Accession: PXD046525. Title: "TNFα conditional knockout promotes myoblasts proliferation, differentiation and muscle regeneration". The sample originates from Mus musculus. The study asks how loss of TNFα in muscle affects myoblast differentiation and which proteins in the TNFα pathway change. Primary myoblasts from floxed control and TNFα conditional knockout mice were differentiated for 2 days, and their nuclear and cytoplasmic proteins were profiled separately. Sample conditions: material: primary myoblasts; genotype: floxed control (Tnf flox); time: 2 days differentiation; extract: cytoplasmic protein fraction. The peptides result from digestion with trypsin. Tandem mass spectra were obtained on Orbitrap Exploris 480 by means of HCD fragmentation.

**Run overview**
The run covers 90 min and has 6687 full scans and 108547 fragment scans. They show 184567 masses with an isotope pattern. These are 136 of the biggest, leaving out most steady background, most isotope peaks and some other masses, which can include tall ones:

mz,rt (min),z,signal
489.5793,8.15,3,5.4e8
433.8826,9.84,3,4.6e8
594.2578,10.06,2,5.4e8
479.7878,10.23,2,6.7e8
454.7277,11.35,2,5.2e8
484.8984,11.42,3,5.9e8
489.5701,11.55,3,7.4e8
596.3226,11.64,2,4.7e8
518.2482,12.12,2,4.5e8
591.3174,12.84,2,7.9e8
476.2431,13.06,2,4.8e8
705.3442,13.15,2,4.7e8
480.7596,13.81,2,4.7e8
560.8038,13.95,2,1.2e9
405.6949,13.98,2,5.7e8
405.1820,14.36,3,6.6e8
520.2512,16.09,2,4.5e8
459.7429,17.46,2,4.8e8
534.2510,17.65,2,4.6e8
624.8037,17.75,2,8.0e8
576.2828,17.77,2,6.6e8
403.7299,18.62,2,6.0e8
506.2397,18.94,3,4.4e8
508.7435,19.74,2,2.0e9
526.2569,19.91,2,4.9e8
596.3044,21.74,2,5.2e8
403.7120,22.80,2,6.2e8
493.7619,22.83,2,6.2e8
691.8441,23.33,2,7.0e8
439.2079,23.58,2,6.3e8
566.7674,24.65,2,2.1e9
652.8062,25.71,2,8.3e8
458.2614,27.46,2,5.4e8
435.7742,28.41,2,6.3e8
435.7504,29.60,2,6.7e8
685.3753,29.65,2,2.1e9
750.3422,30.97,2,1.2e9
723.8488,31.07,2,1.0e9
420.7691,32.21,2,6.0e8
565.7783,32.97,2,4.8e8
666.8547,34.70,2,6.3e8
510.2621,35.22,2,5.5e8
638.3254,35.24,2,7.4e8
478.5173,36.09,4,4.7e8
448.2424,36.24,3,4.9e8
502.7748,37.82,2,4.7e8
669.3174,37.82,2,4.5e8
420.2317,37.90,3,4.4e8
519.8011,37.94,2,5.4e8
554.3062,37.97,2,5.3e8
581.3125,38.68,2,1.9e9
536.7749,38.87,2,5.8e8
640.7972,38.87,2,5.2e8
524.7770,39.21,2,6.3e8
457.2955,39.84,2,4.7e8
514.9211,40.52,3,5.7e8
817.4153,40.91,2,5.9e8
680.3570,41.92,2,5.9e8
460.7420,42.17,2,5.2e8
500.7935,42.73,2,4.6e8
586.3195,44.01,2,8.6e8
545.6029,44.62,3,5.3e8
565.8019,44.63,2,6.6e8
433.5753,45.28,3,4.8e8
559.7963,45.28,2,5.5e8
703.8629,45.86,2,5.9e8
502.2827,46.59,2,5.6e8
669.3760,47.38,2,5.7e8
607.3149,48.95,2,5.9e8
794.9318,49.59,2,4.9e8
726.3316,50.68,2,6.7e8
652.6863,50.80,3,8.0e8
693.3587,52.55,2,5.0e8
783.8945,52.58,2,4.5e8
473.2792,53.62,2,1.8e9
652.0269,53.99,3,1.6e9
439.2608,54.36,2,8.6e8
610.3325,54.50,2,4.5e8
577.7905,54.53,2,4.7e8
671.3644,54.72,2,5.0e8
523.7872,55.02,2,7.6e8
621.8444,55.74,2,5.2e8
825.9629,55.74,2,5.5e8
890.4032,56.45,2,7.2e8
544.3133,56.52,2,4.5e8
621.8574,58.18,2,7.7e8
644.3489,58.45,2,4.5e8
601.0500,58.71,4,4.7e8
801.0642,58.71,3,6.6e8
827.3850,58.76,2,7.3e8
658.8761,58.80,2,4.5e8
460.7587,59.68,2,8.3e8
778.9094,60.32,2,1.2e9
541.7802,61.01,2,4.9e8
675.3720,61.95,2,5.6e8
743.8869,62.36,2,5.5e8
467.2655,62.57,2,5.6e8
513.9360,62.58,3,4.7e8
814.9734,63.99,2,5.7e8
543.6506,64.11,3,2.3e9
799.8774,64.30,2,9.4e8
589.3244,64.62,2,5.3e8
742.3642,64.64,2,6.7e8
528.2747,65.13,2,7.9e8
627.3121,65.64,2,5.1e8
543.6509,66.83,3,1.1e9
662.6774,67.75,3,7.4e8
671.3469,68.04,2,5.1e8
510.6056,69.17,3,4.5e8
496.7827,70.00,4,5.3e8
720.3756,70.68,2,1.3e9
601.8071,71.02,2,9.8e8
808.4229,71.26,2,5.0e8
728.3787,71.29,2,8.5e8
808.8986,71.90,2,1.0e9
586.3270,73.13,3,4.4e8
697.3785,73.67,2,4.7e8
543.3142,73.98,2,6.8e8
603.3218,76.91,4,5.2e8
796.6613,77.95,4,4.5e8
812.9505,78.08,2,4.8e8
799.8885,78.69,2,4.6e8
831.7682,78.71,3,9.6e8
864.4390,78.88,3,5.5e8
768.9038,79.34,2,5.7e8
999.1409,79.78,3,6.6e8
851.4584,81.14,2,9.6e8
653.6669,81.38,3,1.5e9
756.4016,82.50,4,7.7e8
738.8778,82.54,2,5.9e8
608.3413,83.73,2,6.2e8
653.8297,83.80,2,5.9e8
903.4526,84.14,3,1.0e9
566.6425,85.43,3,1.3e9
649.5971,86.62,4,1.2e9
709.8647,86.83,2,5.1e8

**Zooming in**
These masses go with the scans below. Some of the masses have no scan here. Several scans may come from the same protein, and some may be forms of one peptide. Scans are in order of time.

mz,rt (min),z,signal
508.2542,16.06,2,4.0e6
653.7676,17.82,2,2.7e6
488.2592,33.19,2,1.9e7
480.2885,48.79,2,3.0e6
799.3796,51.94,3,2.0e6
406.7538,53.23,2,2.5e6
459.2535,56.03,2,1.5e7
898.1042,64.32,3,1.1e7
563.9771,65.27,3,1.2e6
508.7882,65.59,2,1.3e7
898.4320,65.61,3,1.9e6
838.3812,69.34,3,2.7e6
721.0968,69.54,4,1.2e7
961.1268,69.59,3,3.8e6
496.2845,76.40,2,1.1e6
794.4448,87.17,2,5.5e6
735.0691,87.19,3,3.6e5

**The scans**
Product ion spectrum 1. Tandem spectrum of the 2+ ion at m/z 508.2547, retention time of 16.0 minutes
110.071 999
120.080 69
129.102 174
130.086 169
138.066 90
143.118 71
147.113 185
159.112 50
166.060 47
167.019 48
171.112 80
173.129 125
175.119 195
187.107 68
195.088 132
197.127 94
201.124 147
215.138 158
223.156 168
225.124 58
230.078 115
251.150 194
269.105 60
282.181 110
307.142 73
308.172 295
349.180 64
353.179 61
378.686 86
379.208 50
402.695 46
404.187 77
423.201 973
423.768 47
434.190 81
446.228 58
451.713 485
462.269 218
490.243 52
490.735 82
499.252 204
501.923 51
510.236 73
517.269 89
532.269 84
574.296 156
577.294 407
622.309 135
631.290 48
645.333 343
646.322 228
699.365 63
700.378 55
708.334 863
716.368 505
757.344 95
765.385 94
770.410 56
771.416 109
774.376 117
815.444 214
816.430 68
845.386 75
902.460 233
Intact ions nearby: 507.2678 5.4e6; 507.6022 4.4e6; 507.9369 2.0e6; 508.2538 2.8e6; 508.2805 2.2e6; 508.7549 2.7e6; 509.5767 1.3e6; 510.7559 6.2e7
Top hit: LGHMDLSSR (confidence 0.99)
Assignments:
175.12: y1 +R
349.18: y3 +SS
462.27: y4 +L
577.29: y5 +D
708.33: y6 +M
845.39: y7 +H
423.20: y7++
451.71: y8++ +G
171.11: b2 +LG
308.17: b3 +H
143.12: a2
499.25: p-H2O++
173.13: internal LS-CO
195.09: internal GH
201.12: internal LS
269.11: internal HM
110.07: imm(H)

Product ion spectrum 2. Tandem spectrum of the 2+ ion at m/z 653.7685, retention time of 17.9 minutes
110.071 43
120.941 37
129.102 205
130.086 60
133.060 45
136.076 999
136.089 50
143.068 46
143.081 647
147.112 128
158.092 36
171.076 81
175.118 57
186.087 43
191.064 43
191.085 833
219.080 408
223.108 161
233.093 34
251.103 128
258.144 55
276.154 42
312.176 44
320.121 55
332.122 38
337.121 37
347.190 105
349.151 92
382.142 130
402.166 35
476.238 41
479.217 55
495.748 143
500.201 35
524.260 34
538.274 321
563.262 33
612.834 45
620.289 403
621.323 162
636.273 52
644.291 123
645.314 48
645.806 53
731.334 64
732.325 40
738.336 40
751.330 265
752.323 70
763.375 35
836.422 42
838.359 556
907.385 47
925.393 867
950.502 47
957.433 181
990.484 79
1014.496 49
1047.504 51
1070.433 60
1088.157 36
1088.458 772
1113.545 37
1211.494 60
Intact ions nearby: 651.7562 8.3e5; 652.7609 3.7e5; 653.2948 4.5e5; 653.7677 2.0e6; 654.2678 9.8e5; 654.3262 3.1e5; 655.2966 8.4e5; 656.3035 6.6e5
Top hit: SMYSSMGSEAEK (confidence 0.99)
Assignments:
147.11: y1 +K
276.15: y2 +E
347.19: y3 +A
476.24: y4 +E
563.26: y5 +S
620.29: y6 +G
751.33: y7 +M
838.36: y8 +S
925.39: y9 +S
1088.46: y10 +Y
219.08: b2 +SM
382.14: b3 +Y
129.10: y1-H2O
130.09: y1-NH3
258.14: y2-H2O
907.39: y9-H2O
1070.43: y10-H2O
191.09: a2
223.11: internal YS-CO
233.09: internal YS-H2O
251.10: internal YS
136.08: imm(Y)

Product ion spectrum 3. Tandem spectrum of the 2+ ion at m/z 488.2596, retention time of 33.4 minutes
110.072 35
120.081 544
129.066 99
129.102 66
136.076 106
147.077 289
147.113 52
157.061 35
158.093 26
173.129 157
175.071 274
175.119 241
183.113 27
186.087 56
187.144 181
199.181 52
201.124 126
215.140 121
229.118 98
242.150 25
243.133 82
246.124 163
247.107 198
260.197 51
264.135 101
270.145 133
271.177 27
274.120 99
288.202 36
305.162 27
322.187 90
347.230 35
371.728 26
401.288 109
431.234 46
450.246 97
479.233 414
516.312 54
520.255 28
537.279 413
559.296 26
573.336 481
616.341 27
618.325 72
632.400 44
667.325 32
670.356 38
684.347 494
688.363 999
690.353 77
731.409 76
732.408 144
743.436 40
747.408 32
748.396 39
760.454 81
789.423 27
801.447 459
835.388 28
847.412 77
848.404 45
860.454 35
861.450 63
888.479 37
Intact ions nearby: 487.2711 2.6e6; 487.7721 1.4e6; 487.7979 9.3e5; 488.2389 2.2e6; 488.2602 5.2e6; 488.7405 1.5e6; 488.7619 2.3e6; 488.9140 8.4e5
Top hit: SSLDGDIIR (confidence 0.99)
Assignments:
175.12: y1 +R
288.20: y2 +I
401.29: y3 +I
516.31: y4 +D
573.34: y5 +G
688.36: y6 +D
801.45: y7 +L
888.48: y8 +S
175.07: b2 +SS
158.09: y1-NH3
271.18: y2-NH3
670.36: y6-H2O
157.06: b2-H2O
270.15: b3-H2O
147.08: a2
Likely interfering peptide: QYFSQFR (2+), giving y2 322.19, y3 450.25, y4 537.28, y5 684.35, y6 847.41

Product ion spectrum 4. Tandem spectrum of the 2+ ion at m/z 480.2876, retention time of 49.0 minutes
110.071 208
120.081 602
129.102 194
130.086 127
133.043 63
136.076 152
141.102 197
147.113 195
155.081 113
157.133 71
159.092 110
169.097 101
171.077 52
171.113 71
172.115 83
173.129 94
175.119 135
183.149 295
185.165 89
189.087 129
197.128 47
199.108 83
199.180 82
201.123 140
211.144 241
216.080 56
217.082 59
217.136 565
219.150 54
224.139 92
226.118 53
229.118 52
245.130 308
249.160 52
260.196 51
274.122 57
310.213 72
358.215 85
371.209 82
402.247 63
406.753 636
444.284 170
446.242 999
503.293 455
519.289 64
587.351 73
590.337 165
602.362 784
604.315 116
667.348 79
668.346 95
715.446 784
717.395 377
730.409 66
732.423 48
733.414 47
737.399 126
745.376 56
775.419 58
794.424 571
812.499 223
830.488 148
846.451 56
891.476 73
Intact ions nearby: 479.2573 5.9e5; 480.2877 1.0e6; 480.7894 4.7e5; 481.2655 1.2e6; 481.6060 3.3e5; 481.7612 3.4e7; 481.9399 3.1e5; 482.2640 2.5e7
Top hit: FPLVTVQR (confidence 0.99)
Assignments:
175.12: y1 +R
402.25: y3 +VQ
503.29: y4 +T
602.36: y5 +V
715.45: y6 +L
812.50: y7 +P
406.75: y7++
245.13: b2 +FP
358.22: b3 +L
217.14: a2
310.21: internal PLV
120.08: imm(F)

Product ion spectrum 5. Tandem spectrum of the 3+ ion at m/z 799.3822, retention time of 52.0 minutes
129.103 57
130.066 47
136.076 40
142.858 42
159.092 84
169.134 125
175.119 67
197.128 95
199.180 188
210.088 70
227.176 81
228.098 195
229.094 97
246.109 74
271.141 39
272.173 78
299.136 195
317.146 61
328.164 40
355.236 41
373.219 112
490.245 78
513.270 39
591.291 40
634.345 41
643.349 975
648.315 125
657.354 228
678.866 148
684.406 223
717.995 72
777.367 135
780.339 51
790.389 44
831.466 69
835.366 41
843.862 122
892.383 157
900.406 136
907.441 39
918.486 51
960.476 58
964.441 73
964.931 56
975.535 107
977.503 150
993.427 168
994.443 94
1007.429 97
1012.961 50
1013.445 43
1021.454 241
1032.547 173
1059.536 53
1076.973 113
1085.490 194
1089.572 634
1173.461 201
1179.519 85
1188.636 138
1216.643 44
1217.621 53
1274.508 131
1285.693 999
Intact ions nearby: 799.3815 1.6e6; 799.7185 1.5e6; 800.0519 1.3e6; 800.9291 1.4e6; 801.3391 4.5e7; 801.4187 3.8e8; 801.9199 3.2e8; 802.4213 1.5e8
Top hit: unidentified

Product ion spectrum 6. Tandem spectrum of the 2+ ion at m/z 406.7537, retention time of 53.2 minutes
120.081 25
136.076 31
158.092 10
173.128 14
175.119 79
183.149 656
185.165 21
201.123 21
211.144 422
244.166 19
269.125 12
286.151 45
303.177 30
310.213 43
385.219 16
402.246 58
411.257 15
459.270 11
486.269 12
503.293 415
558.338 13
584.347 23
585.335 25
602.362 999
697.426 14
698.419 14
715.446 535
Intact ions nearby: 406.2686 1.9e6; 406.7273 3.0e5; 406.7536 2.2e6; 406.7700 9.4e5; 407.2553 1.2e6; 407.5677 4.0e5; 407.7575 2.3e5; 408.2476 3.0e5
Against scan 4, the neutral mass is about 147.07 Da lighter. Recurring here: that scan's y1, y3, y4, y5 and y6. Moved by the same mass: that scan's b3 to 211.14 (b2 here).
Top hit: PLVTVQR (confidence 0.99)
Assignments:
175.12: y1 +R
303.18: y2 +Q
402.25: y3 +V
503.29: y4 +T
602.36: y5 +V
715.45: y6 +L
211.14: b2 +PL
310.21: b3 +V
411.26: b4 +T
158.09: y1-NH3
286.15: y2-NH3
385.22: y3-NH3
486.27: y4-NH3
584.35: y5-H2O
585.34: y5-NH3
698.42: y6-NH3
183.15: a2
173.13: internal VT-CO
201.12: internal VT

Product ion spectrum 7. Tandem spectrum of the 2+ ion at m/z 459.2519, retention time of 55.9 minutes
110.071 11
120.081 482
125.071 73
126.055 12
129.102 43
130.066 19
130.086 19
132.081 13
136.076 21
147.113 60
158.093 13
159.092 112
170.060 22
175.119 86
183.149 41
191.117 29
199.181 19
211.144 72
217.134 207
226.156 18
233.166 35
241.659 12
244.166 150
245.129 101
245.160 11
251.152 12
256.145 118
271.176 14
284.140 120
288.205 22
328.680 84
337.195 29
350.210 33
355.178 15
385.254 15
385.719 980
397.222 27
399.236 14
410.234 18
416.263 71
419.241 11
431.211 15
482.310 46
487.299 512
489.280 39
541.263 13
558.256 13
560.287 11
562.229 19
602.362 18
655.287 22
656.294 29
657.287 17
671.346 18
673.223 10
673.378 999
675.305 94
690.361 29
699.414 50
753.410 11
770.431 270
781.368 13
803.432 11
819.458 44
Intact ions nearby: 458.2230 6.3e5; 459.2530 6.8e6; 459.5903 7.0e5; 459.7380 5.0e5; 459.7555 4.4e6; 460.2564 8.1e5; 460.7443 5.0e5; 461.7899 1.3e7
Top hit: FPWAQIR (confidence 0.99)
Assignments:
175.12: y1 +R
288.21: y2 +I
416.26: y3 +Q
487.30: y4 +A
673.38: y5 +W
337.20: y5++
770.43: y6 +P
385.72: y6++
245.13: b2 +FP
431.21: b3 +W
158.09: y1-NH3
271.18: y2-NH3
399.24: y3-NH3
328.68: y5-NH3++
753.41: y6-NH3
217.13: a2
256.15: internal PW-CO
284.14: internal PW
355.18: internal PWA
120.08: imm(F)
159.09: imm(W)

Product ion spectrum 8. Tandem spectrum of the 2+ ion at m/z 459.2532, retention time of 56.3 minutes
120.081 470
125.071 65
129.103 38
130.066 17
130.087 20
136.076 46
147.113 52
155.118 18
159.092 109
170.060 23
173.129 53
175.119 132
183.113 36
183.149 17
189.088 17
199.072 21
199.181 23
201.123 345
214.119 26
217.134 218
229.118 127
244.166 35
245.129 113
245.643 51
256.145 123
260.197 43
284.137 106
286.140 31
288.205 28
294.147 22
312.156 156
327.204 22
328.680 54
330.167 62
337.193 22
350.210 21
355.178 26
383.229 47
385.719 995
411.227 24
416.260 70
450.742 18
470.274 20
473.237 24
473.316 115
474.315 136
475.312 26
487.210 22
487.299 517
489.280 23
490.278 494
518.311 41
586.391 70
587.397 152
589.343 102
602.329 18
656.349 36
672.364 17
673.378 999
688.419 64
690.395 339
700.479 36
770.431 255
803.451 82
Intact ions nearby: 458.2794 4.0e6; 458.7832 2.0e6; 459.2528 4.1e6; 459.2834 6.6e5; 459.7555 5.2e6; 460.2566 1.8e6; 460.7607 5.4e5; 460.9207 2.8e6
Same precursor as scan 7 and at about the same time. Shared peaks include that scan's y1, y2, y3, y4, y5, y5++, y6 and y6++.
Top hit: FPWAQIR (confidence 0.99)
Assignments:
175.12: y1 +R
288.21: y2 +I
416.26: y3 +Q
487.30: y4 +A
673.38: y5 +W
337.19: y5++
770.43: y6 +P
385.72: y6++
245.13: b2 +FP
470.27: y4-NH3
656.35: y5-NH3
328.68: y5-NH3++
217.13: a2
450.74: p-NH3++
355.18: internal PWA
120.08: imm(F)
159.09: imm(W)

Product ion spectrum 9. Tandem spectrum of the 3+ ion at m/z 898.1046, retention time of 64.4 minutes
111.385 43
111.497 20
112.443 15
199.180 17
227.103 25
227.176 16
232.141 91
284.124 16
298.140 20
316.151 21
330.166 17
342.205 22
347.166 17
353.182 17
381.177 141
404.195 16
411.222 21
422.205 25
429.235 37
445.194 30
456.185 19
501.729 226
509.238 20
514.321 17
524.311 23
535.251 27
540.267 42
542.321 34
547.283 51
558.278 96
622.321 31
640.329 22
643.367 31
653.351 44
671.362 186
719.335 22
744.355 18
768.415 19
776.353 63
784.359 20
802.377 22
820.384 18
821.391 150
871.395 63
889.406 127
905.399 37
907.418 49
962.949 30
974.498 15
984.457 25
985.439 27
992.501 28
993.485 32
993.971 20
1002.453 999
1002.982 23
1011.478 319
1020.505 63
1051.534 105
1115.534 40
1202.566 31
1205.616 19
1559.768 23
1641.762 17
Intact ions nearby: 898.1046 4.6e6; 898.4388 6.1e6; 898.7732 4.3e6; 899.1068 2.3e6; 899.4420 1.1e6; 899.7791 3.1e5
Top hit: LLDSLEPPGEPGPSTSIPENDTVDGR (confidence 0.99)
Assignments:
232.14: y2 +GR
347.17: y3 +D
547.28: y5 +TV
776.35: y7 +ND
905.40: y8 +E
1002.45: y9 +P
501.73: y9++
1115.53: y10 +I
1202.57: y11 +S
744.36: y14++ +PST
1641.76: y16 +PG
821.39: y16++
962.95: y19++ +PGE
1011.48: y20++ +P
227.18: b2 +LL
342.21: b3 +D
429.24: b4 +S
542.32: b5 +L
671.36: b6 +E
768.42: b7 +P
1051.53: b10 +PGE
1205.62: b12 +PG
411.22: b4-H2O
524.31: b5-H2O
653.35: b6-H2O
1559.77: b16-H2O
199.18: a2
514.32: a5
643.37: a6
227.10: internal EP
284.12: internal PGE
298.14: internal LDS-H2O
316.15: internal LDS
330.17: internal SLE
381.18: internal EPPG
445.19: internal DSLE
535.25: internal PPGEPG

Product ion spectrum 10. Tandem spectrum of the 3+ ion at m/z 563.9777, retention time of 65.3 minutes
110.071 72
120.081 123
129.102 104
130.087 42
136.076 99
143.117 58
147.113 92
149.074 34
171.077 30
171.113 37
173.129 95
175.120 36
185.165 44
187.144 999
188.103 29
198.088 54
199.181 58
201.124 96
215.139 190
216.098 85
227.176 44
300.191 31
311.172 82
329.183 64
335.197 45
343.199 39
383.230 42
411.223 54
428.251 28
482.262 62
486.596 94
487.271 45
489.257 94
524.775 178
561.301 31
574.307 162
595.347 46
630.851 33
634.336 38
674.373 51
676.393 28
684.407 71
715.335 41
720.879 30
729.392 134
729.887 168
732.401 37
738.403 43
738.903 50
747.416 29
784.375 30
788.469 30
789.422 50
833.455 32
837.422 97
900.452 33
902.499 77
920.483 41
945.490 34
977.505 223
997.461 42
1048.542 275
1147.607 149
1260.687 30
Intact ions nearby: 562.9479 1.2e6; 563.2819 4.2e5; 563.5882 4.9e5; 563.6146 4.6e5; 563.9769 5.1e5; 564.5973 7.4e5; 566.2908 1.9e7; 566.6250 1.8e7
Top hit: TIQSIVAGSTHLFSTK (confidence 0.99)
Assignments:
147.11: y1 +K
335.20: y3 +ST
482.26: y4 +F
595.35: y5 +L
732.40: y6 +H
833.46: y7 +T
920.48: y8 +S
977.51: y9 +G
489.26: y9++
1048.54: y10 +A
524.78: y10++
1147.61: y11 +V
574.31: y11++
1260.69: y12 +I
630.85: y12++
674.37: y13++ +S
738.40: y14++ +Q
215.14: b2 +TI
343.20: b3 +Q
129.10: y1-H2O
130.09: y1-NH3
729.39: y14-H2O++
729.89: y14-NH3++
187.14: a2
143.12: internal VA-CO
171.11: internal VA
173.13: internal SI-CO
188.10: internal QS-CO
198.09: internal QS-H2O
201.12: internal SI
216.10: internal QS
300.19: internal SIV
311.17: internal IQS-H2O
329.18: internal IQS
428.25: internal QSIV
110.07: imm(H)
120.08: imm(F)
738.90: y14++ M+1

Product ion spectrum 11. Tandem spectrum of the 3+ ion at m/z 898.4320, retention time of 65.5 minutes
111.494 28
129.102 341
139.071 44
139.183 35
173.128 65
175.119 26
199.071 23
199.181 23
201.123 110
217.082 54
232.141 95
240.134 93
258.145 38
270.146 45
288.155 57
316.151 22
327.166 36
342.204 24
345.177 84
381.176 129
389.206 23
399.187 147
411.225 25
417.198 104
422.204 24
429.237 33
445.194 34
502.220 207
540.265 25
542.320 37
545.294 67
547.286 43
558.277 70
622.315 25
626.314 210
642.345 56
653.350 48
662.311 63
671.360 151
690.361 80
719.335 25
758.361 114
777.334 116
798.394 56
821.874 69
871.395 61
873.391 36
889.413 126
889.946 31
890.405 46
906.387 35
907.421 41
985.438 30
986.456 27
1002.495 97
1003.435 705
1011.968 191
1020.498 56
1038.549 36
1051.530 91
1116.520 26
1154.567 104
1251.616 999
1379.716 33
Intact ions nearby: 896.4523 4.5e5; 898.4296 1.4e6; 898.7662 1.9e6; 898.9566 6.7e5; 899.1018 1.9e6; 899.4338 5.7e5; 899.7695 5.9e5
Compared with scan 9, this peptide measures about 0.98 Da heavier. The peaks in common include scan 9's b3, b4, b5, b6, b10, y2 and y5. Shifted by that mass, divided by the ion's charge: that scan's y7 to 777.33, y8 to 906.39, y9 to 1003.44, y9++ to 502.22, y10 to 1116.52.
Top hit: LLDSLEPPGEPGPSTSIPEN(+0.98)DTVDGR (confidence 0.99)
Assignments:
175.12: y1 +R
232.14: y2 +G
547.29: y5 +TVD
662.31: y6 +D
777.33: y7 +N(+0.98)
906.39: y8 +E
1003.44: y9 +P
502.22: y9++
1116.52: y10 +I
821.87: y16++
1011.97: y20++
342.20: b3 +LLD
429.24: b4 +S
542.32: b5 +L
671.36: b6 +E
1051.53: b10
411.23: b4-H2O
653.35: b6-H2O
199.18: a2
316.15: internal LDS
381.18: internal EPPG
389.21: internal STSI
445.19: internal DSLE

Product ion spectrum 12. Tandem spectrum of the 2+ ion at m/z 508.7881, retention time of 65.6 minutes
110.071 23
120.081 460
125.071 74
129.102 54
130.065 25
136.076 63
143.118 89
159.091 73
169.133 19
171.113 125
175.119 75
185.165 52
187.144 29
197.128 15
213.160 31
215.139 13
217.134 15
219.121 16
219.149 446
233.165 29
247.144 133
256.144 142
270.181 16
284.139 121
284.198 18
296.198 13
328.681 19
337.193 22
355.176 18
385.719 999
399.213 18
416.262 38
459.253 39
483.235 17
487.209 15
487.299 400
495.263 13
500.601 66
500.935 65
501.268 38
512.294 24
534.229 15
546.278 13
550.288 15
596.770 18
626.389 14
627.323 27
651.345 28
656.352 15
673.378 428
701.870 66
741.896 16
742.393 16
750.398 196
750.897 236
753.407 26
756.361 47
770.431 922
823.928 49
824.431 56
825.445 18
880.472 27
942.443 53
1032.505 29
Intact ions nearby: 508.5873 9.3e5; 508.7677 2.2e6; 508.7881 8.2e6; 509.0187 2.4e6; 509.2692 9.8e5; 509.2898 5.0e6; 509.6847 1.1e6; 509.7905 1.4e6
Compared with scan 8, this peptide measures about 99.07 Da heavier. Recurring here: that scan's y1, y3, y4, y5, y5++, y6 and y6++.
Top hit: VFPWAQIR (confidence 0.99)
Assignments:
175.12: y1 +R
416.26: y3 +QI
487.30: y4 +A
673.38: y5 +W
337.19: y5++
770.43: y6 +P
385.72: y6++
459.25: y7++ +F
247.14: b2 +VF
656.35: y5-NH3
328.68: y5-NH3++
753.41: y6-NH3
219.15: a2
256.14: internal PW-CO
284.14: internal PW
355.18: internal PWA
483.24: internal PWAQ
120.08: imm(F)
159.09: imm(W)

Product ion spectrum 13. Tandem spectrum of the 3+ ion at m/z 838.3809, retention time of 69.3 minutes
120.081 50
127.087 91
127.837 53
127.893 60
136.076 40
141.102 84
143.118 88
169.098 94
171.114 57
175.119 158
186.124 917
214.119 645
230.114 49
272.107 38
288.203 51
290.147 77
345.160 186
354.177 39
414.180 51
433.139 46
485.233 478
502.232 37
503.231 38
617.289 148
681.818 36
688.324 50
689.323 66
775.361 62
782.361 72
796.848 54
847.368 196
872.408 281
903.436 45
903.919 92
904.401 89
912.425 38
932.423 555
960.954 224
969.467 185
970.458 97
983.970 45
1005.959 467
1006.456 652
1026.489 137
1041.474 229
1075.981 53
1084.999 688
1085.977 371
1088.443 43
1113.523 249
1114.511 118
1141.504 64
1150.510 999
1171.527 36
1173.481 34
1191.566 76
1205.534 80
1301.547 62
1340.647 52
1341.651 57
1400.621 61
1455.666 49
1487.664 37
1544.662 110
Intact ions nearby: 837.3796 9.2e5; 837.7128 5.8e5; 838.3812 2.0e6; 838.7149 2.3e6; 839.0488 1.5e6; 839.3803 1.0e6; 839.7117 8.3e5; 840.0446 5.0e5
Top hit: NVMSAFGLTDDQVSGPPSAPTEDR + a sodium ion in place of a proton (+21.982 Da) (site open) (confidence 0.90)
Assignments:
175.12: y1 +R
290.15: y2 +D
617.29: y5 +PTE
688.32: y6 +A
775.36: y7 +S
872.41: y8 +P
969.47: y9 +P
485.23: y9++
1026.49: y10 +G
1113.52: y11 +S
1340.65: y13 +QV
1455.67: y14 +D
796.85: y15++ +D(+21.98)
847.37: y16++ +T
903.92: y17++ +L
932.42: y18++ +G
1005.96: y19++ +F
1041.47: y20++ +A
1085.00: y21++ +S
1150.51: y22++ +M
214.12: b2 +NV
345.16: b3 +M
503.23: b5 +SA
1173.48: b11
1301.55: b12 +Q
1400.62: b13 +V
1487.66: b14 +S
1544.66: b15 +G
502.23: y4-H2O
1075.98: y21-H2O++
1141.50: y22-H2O++
414.18: b4-H2O
903.44: b9-H2O
186.12: a2
141.10: internal AP-CO
143.12: internal GL-CO
169.10: internal AP
171.11: internal GL
120.08: imm(F)
1006.46: y19++ M+1
1341.65: y13 M+1

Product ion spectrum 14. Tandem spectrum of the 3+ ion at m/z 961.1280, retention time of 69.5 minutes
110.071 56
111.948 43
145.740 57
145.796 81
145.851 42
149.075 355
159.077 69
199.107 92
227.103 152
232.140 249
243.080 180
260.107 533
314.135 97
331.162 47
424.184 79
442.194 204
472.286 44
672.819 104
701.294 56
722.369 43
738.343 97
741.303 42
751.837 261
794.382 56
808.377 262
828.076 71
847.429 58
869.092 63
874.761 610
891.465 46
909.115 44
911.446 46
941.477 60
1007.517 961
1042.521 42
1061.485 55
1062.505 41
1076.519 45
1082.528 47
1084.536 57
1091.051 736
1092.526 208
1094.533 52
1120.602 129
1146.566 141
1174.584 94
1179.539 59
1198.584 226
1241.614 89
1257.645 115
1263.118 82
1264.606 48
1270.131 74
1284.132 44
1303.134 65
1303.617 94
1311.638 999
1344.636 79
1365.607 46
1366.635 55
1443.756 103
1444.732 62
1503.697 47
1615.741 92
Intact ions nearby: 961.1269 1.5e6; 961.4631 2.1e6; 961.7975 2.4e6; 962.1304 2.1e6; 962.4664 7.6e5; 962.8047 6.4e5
Top hit: MQPESQPSDTSHLWHIPISYVTDGR (confidence 0.99)
Assignments:
232.14: y2 +GR
1007.52: y9
1120.60: y10 +I
1257.65: y11 +H
1443.76: y12 +W
722.37: y12++
847.43: y14++ +HL
941.48: y16++ +TS
1042.52: y18++ +SD
1091.05: y19++ +P
1198.58: y21++ +SQ
1263.12: y22++ +E
1311.64: y23++ +P
874.76: y23+++
260.11: b2 +MQ
701.29: b6
1082.53: y19-NH3++
1146.57: y20-NH3++
1303.13: y23-NH3++
1366.64: y24-H2O++
243.08: b2-NH3
199.11: internal PE-CO
227.10: internal PE
314.14: internal PES
442.19: internal QPES
110.07: imm(H)

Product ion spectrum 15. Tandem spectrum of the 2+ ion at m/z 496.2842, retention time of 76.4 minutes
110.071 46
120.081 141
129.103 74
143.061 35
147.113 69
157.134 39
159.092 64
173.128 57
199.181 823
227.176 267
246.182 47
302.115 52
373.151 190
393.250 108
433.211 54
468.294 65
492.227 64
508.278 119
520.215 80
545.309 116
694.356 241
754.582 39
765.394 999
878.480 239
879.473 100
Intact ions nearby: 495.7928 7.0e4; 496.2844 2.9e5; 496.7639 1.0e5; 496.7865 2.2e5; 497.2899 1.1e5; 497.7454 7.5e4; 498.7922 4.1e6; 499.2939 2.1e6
Top hit: LLAWDFVK (confidence 0.99)
Assignments:
147.11: y1 +K
246.18: y2 +V
393.25: y3 +F
508.28: y4 +D
694.36: y5 +W
765.39: y6 +A
878.48: y7 +L
227.18: b2 +LL
129.10: y1-H2O
199.18: a2
302.12: internal WD
373.15: internal AWD
120.08: imm(F)
159.09: imm(W)

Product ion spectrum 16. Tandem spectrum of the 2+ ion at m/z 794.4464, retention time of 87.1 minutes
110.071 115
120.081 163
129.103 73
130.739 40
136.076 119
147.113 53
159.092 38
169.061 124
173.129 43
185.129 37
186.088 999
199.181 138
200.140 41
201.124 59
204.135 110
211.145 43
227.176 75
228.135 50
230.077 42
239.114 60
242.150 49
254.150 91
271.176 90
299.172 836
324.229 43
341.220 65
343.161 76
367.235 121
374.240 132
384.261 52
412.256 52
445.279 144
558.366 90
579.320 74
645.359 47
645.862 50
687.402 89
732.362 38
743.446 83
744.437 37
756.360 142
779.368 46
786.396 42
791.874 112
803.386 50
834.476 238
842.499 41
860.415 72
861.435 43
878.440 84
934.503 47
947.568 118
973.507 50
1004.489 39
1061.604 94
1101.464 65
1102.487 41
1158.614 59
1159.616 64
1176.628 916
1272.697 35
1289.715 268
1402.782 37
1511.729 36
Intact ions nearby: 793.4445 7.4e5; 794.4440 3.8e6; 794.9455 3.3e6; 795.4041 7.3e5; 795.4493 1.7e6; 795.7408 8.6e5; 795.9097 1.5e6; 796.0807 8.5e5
Top hit: ANLIN(+0.98)NIFELAGLGK (confidence 0.85)
Assignments:
147.11: y1 +K
204.14: y2 +G
374.24: y4 +GL
445.28: y5 +A
558.37: y6 +L
687.40: y7 +E
834.48: y8 +F
947.57: y9 +I
1061.60: y10 +N
1176.63: y11 +N(+0.98)
1289.72: y12 +I
645.36: y12++
1402.78: y13 +L
186.09: b2 +AN
299.17: b3 +L
412.26: b4 +I
129.10: y1-H2O
1158.61: y11-H2O
1272.70: y12-NH3
169.06: b2-NH3
271.18: a3
384.26: a4
185.13: internal LA
199.18: internal LI-CO
200.14: internal NL-CO
227.18: internal LI
228.14: internal NL
230.08: internal N(+0.98)N
242.15: internal LAG
341.22: internal NLI
343.16: internal IN(+0.98)N
120.08: imm(F)
645.86: y12++ M+1
1159.62: y11-H2O M+1

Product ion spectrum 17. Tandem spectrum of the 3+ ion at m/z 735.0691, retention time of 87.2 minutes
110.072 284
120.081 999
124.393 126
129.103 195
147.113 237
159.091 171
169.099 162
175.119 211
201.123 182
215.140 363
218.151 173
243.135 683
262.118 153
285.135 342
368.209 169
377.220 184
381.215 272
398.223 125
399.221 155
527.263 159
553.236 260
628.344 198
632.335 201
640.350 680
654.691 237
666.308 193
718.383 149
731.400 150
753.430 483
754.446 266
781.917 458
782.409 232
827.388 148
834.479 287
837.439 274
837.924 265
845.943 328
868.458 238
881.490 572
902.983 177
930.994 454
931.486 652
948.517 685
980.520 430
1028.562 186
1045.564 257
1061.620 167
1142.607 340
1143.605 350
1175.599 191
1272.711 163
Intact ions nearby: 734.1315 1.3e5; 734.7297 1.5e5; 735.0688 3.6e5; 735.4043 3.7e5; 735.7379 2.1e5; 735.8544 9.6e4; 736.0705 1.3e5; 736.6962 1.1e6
Top hit: HFLELLQFNINVPASVYAK (confidence 0.99)
Assignments:
147.11: y1 +K
218.15: y2 +A
381.22: y3 +Y
368.21: y7++
834.48: y8 +V
948.52: y9 +N
1061.62: y10 +I
285.14: b2 +HF
398.22: b3 +L
527.26: b4 +E
640.35: b5 +L
753.43: b6 +L
377.22: b6++
881.49: b7 +Q
1028.56: b8 +F
1142.61: b9 +N
628.34: b10++ +I
129.10: y1-H2O
201.12: y2-NH3
718.38: y7-NH3
931.49: y9-NH3
902.98: b16-H2O++
169.10: internal PA
215.14: internal LE-CO
243.14: internal LE
262.12: internal FN
110.07: imm(H)
120.08: imm(F)
1143.61: b9 M+1

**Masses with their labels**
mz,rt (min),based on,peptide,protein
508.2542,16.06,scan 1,LGHMDLSSR,Lnpep
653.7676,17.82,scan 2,SMYSSMGSEAEK,Lnpep
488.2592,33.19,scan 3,SSLDGDIIR,Lnpep
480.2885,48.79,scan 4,FPLVTVQR,Lnpep
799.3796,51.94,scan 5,not assigned,-
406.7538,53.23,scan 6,PLVTVQR,Lnpep
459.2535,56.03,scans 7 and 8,FPWAQIR,Lnpep
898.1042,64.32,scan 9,LLDSLEPPGEPGPSTSIPENDTVDGR,Tfg
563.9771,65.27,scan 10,TIQSIVAGSTHLFSTK,Lnpep
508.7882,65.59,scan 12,VFPWAQIR,Lnpep
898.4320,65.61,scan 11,LLDSLEPPGEPGPSTSIPEN(+0.98)DTVDGR,Tfg
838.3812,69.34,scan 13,NVMSAFGLTDDQVSGPPSAPTEDR with a sodium ion in place of a proton (+21.982 Da); the site is not settled,Tfg
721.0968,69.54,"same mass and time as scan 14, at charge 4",MQPESQPSDTSHLWHIPISYVTDGR,Lnpep
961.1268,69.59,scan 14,MQPESQPSDTSHLWHIPISYVTDGR,Lnpep
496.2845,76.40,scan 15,LLAWDFVK,Lnpep
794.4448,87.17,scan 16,ANLIN(+0.98)NIFELAGLGK,Lnpep
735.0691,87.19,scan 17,HFLELLQFNINVPASVYAK,Ccnyl1

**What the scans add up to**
- Scans 1, 2, 3, 4, 6, 7, 8, 10, 12, 14, 15 and 16: 11 peptides of Leucyl-cystinyl aminopeptidase (Lnpep, Q8C129). These scans cover residues 160-167, 616-623, 639-663, 729-743, 782-790, 879-890, 912-920, 939-946 and 962-977 of its 1025 residues.
- Scans 9, 11 and 13: 2 peptides of TFG protein (Tfg, Q9Z1A1). These scans cover residues 119-144 and 181-204 of its 397 residues.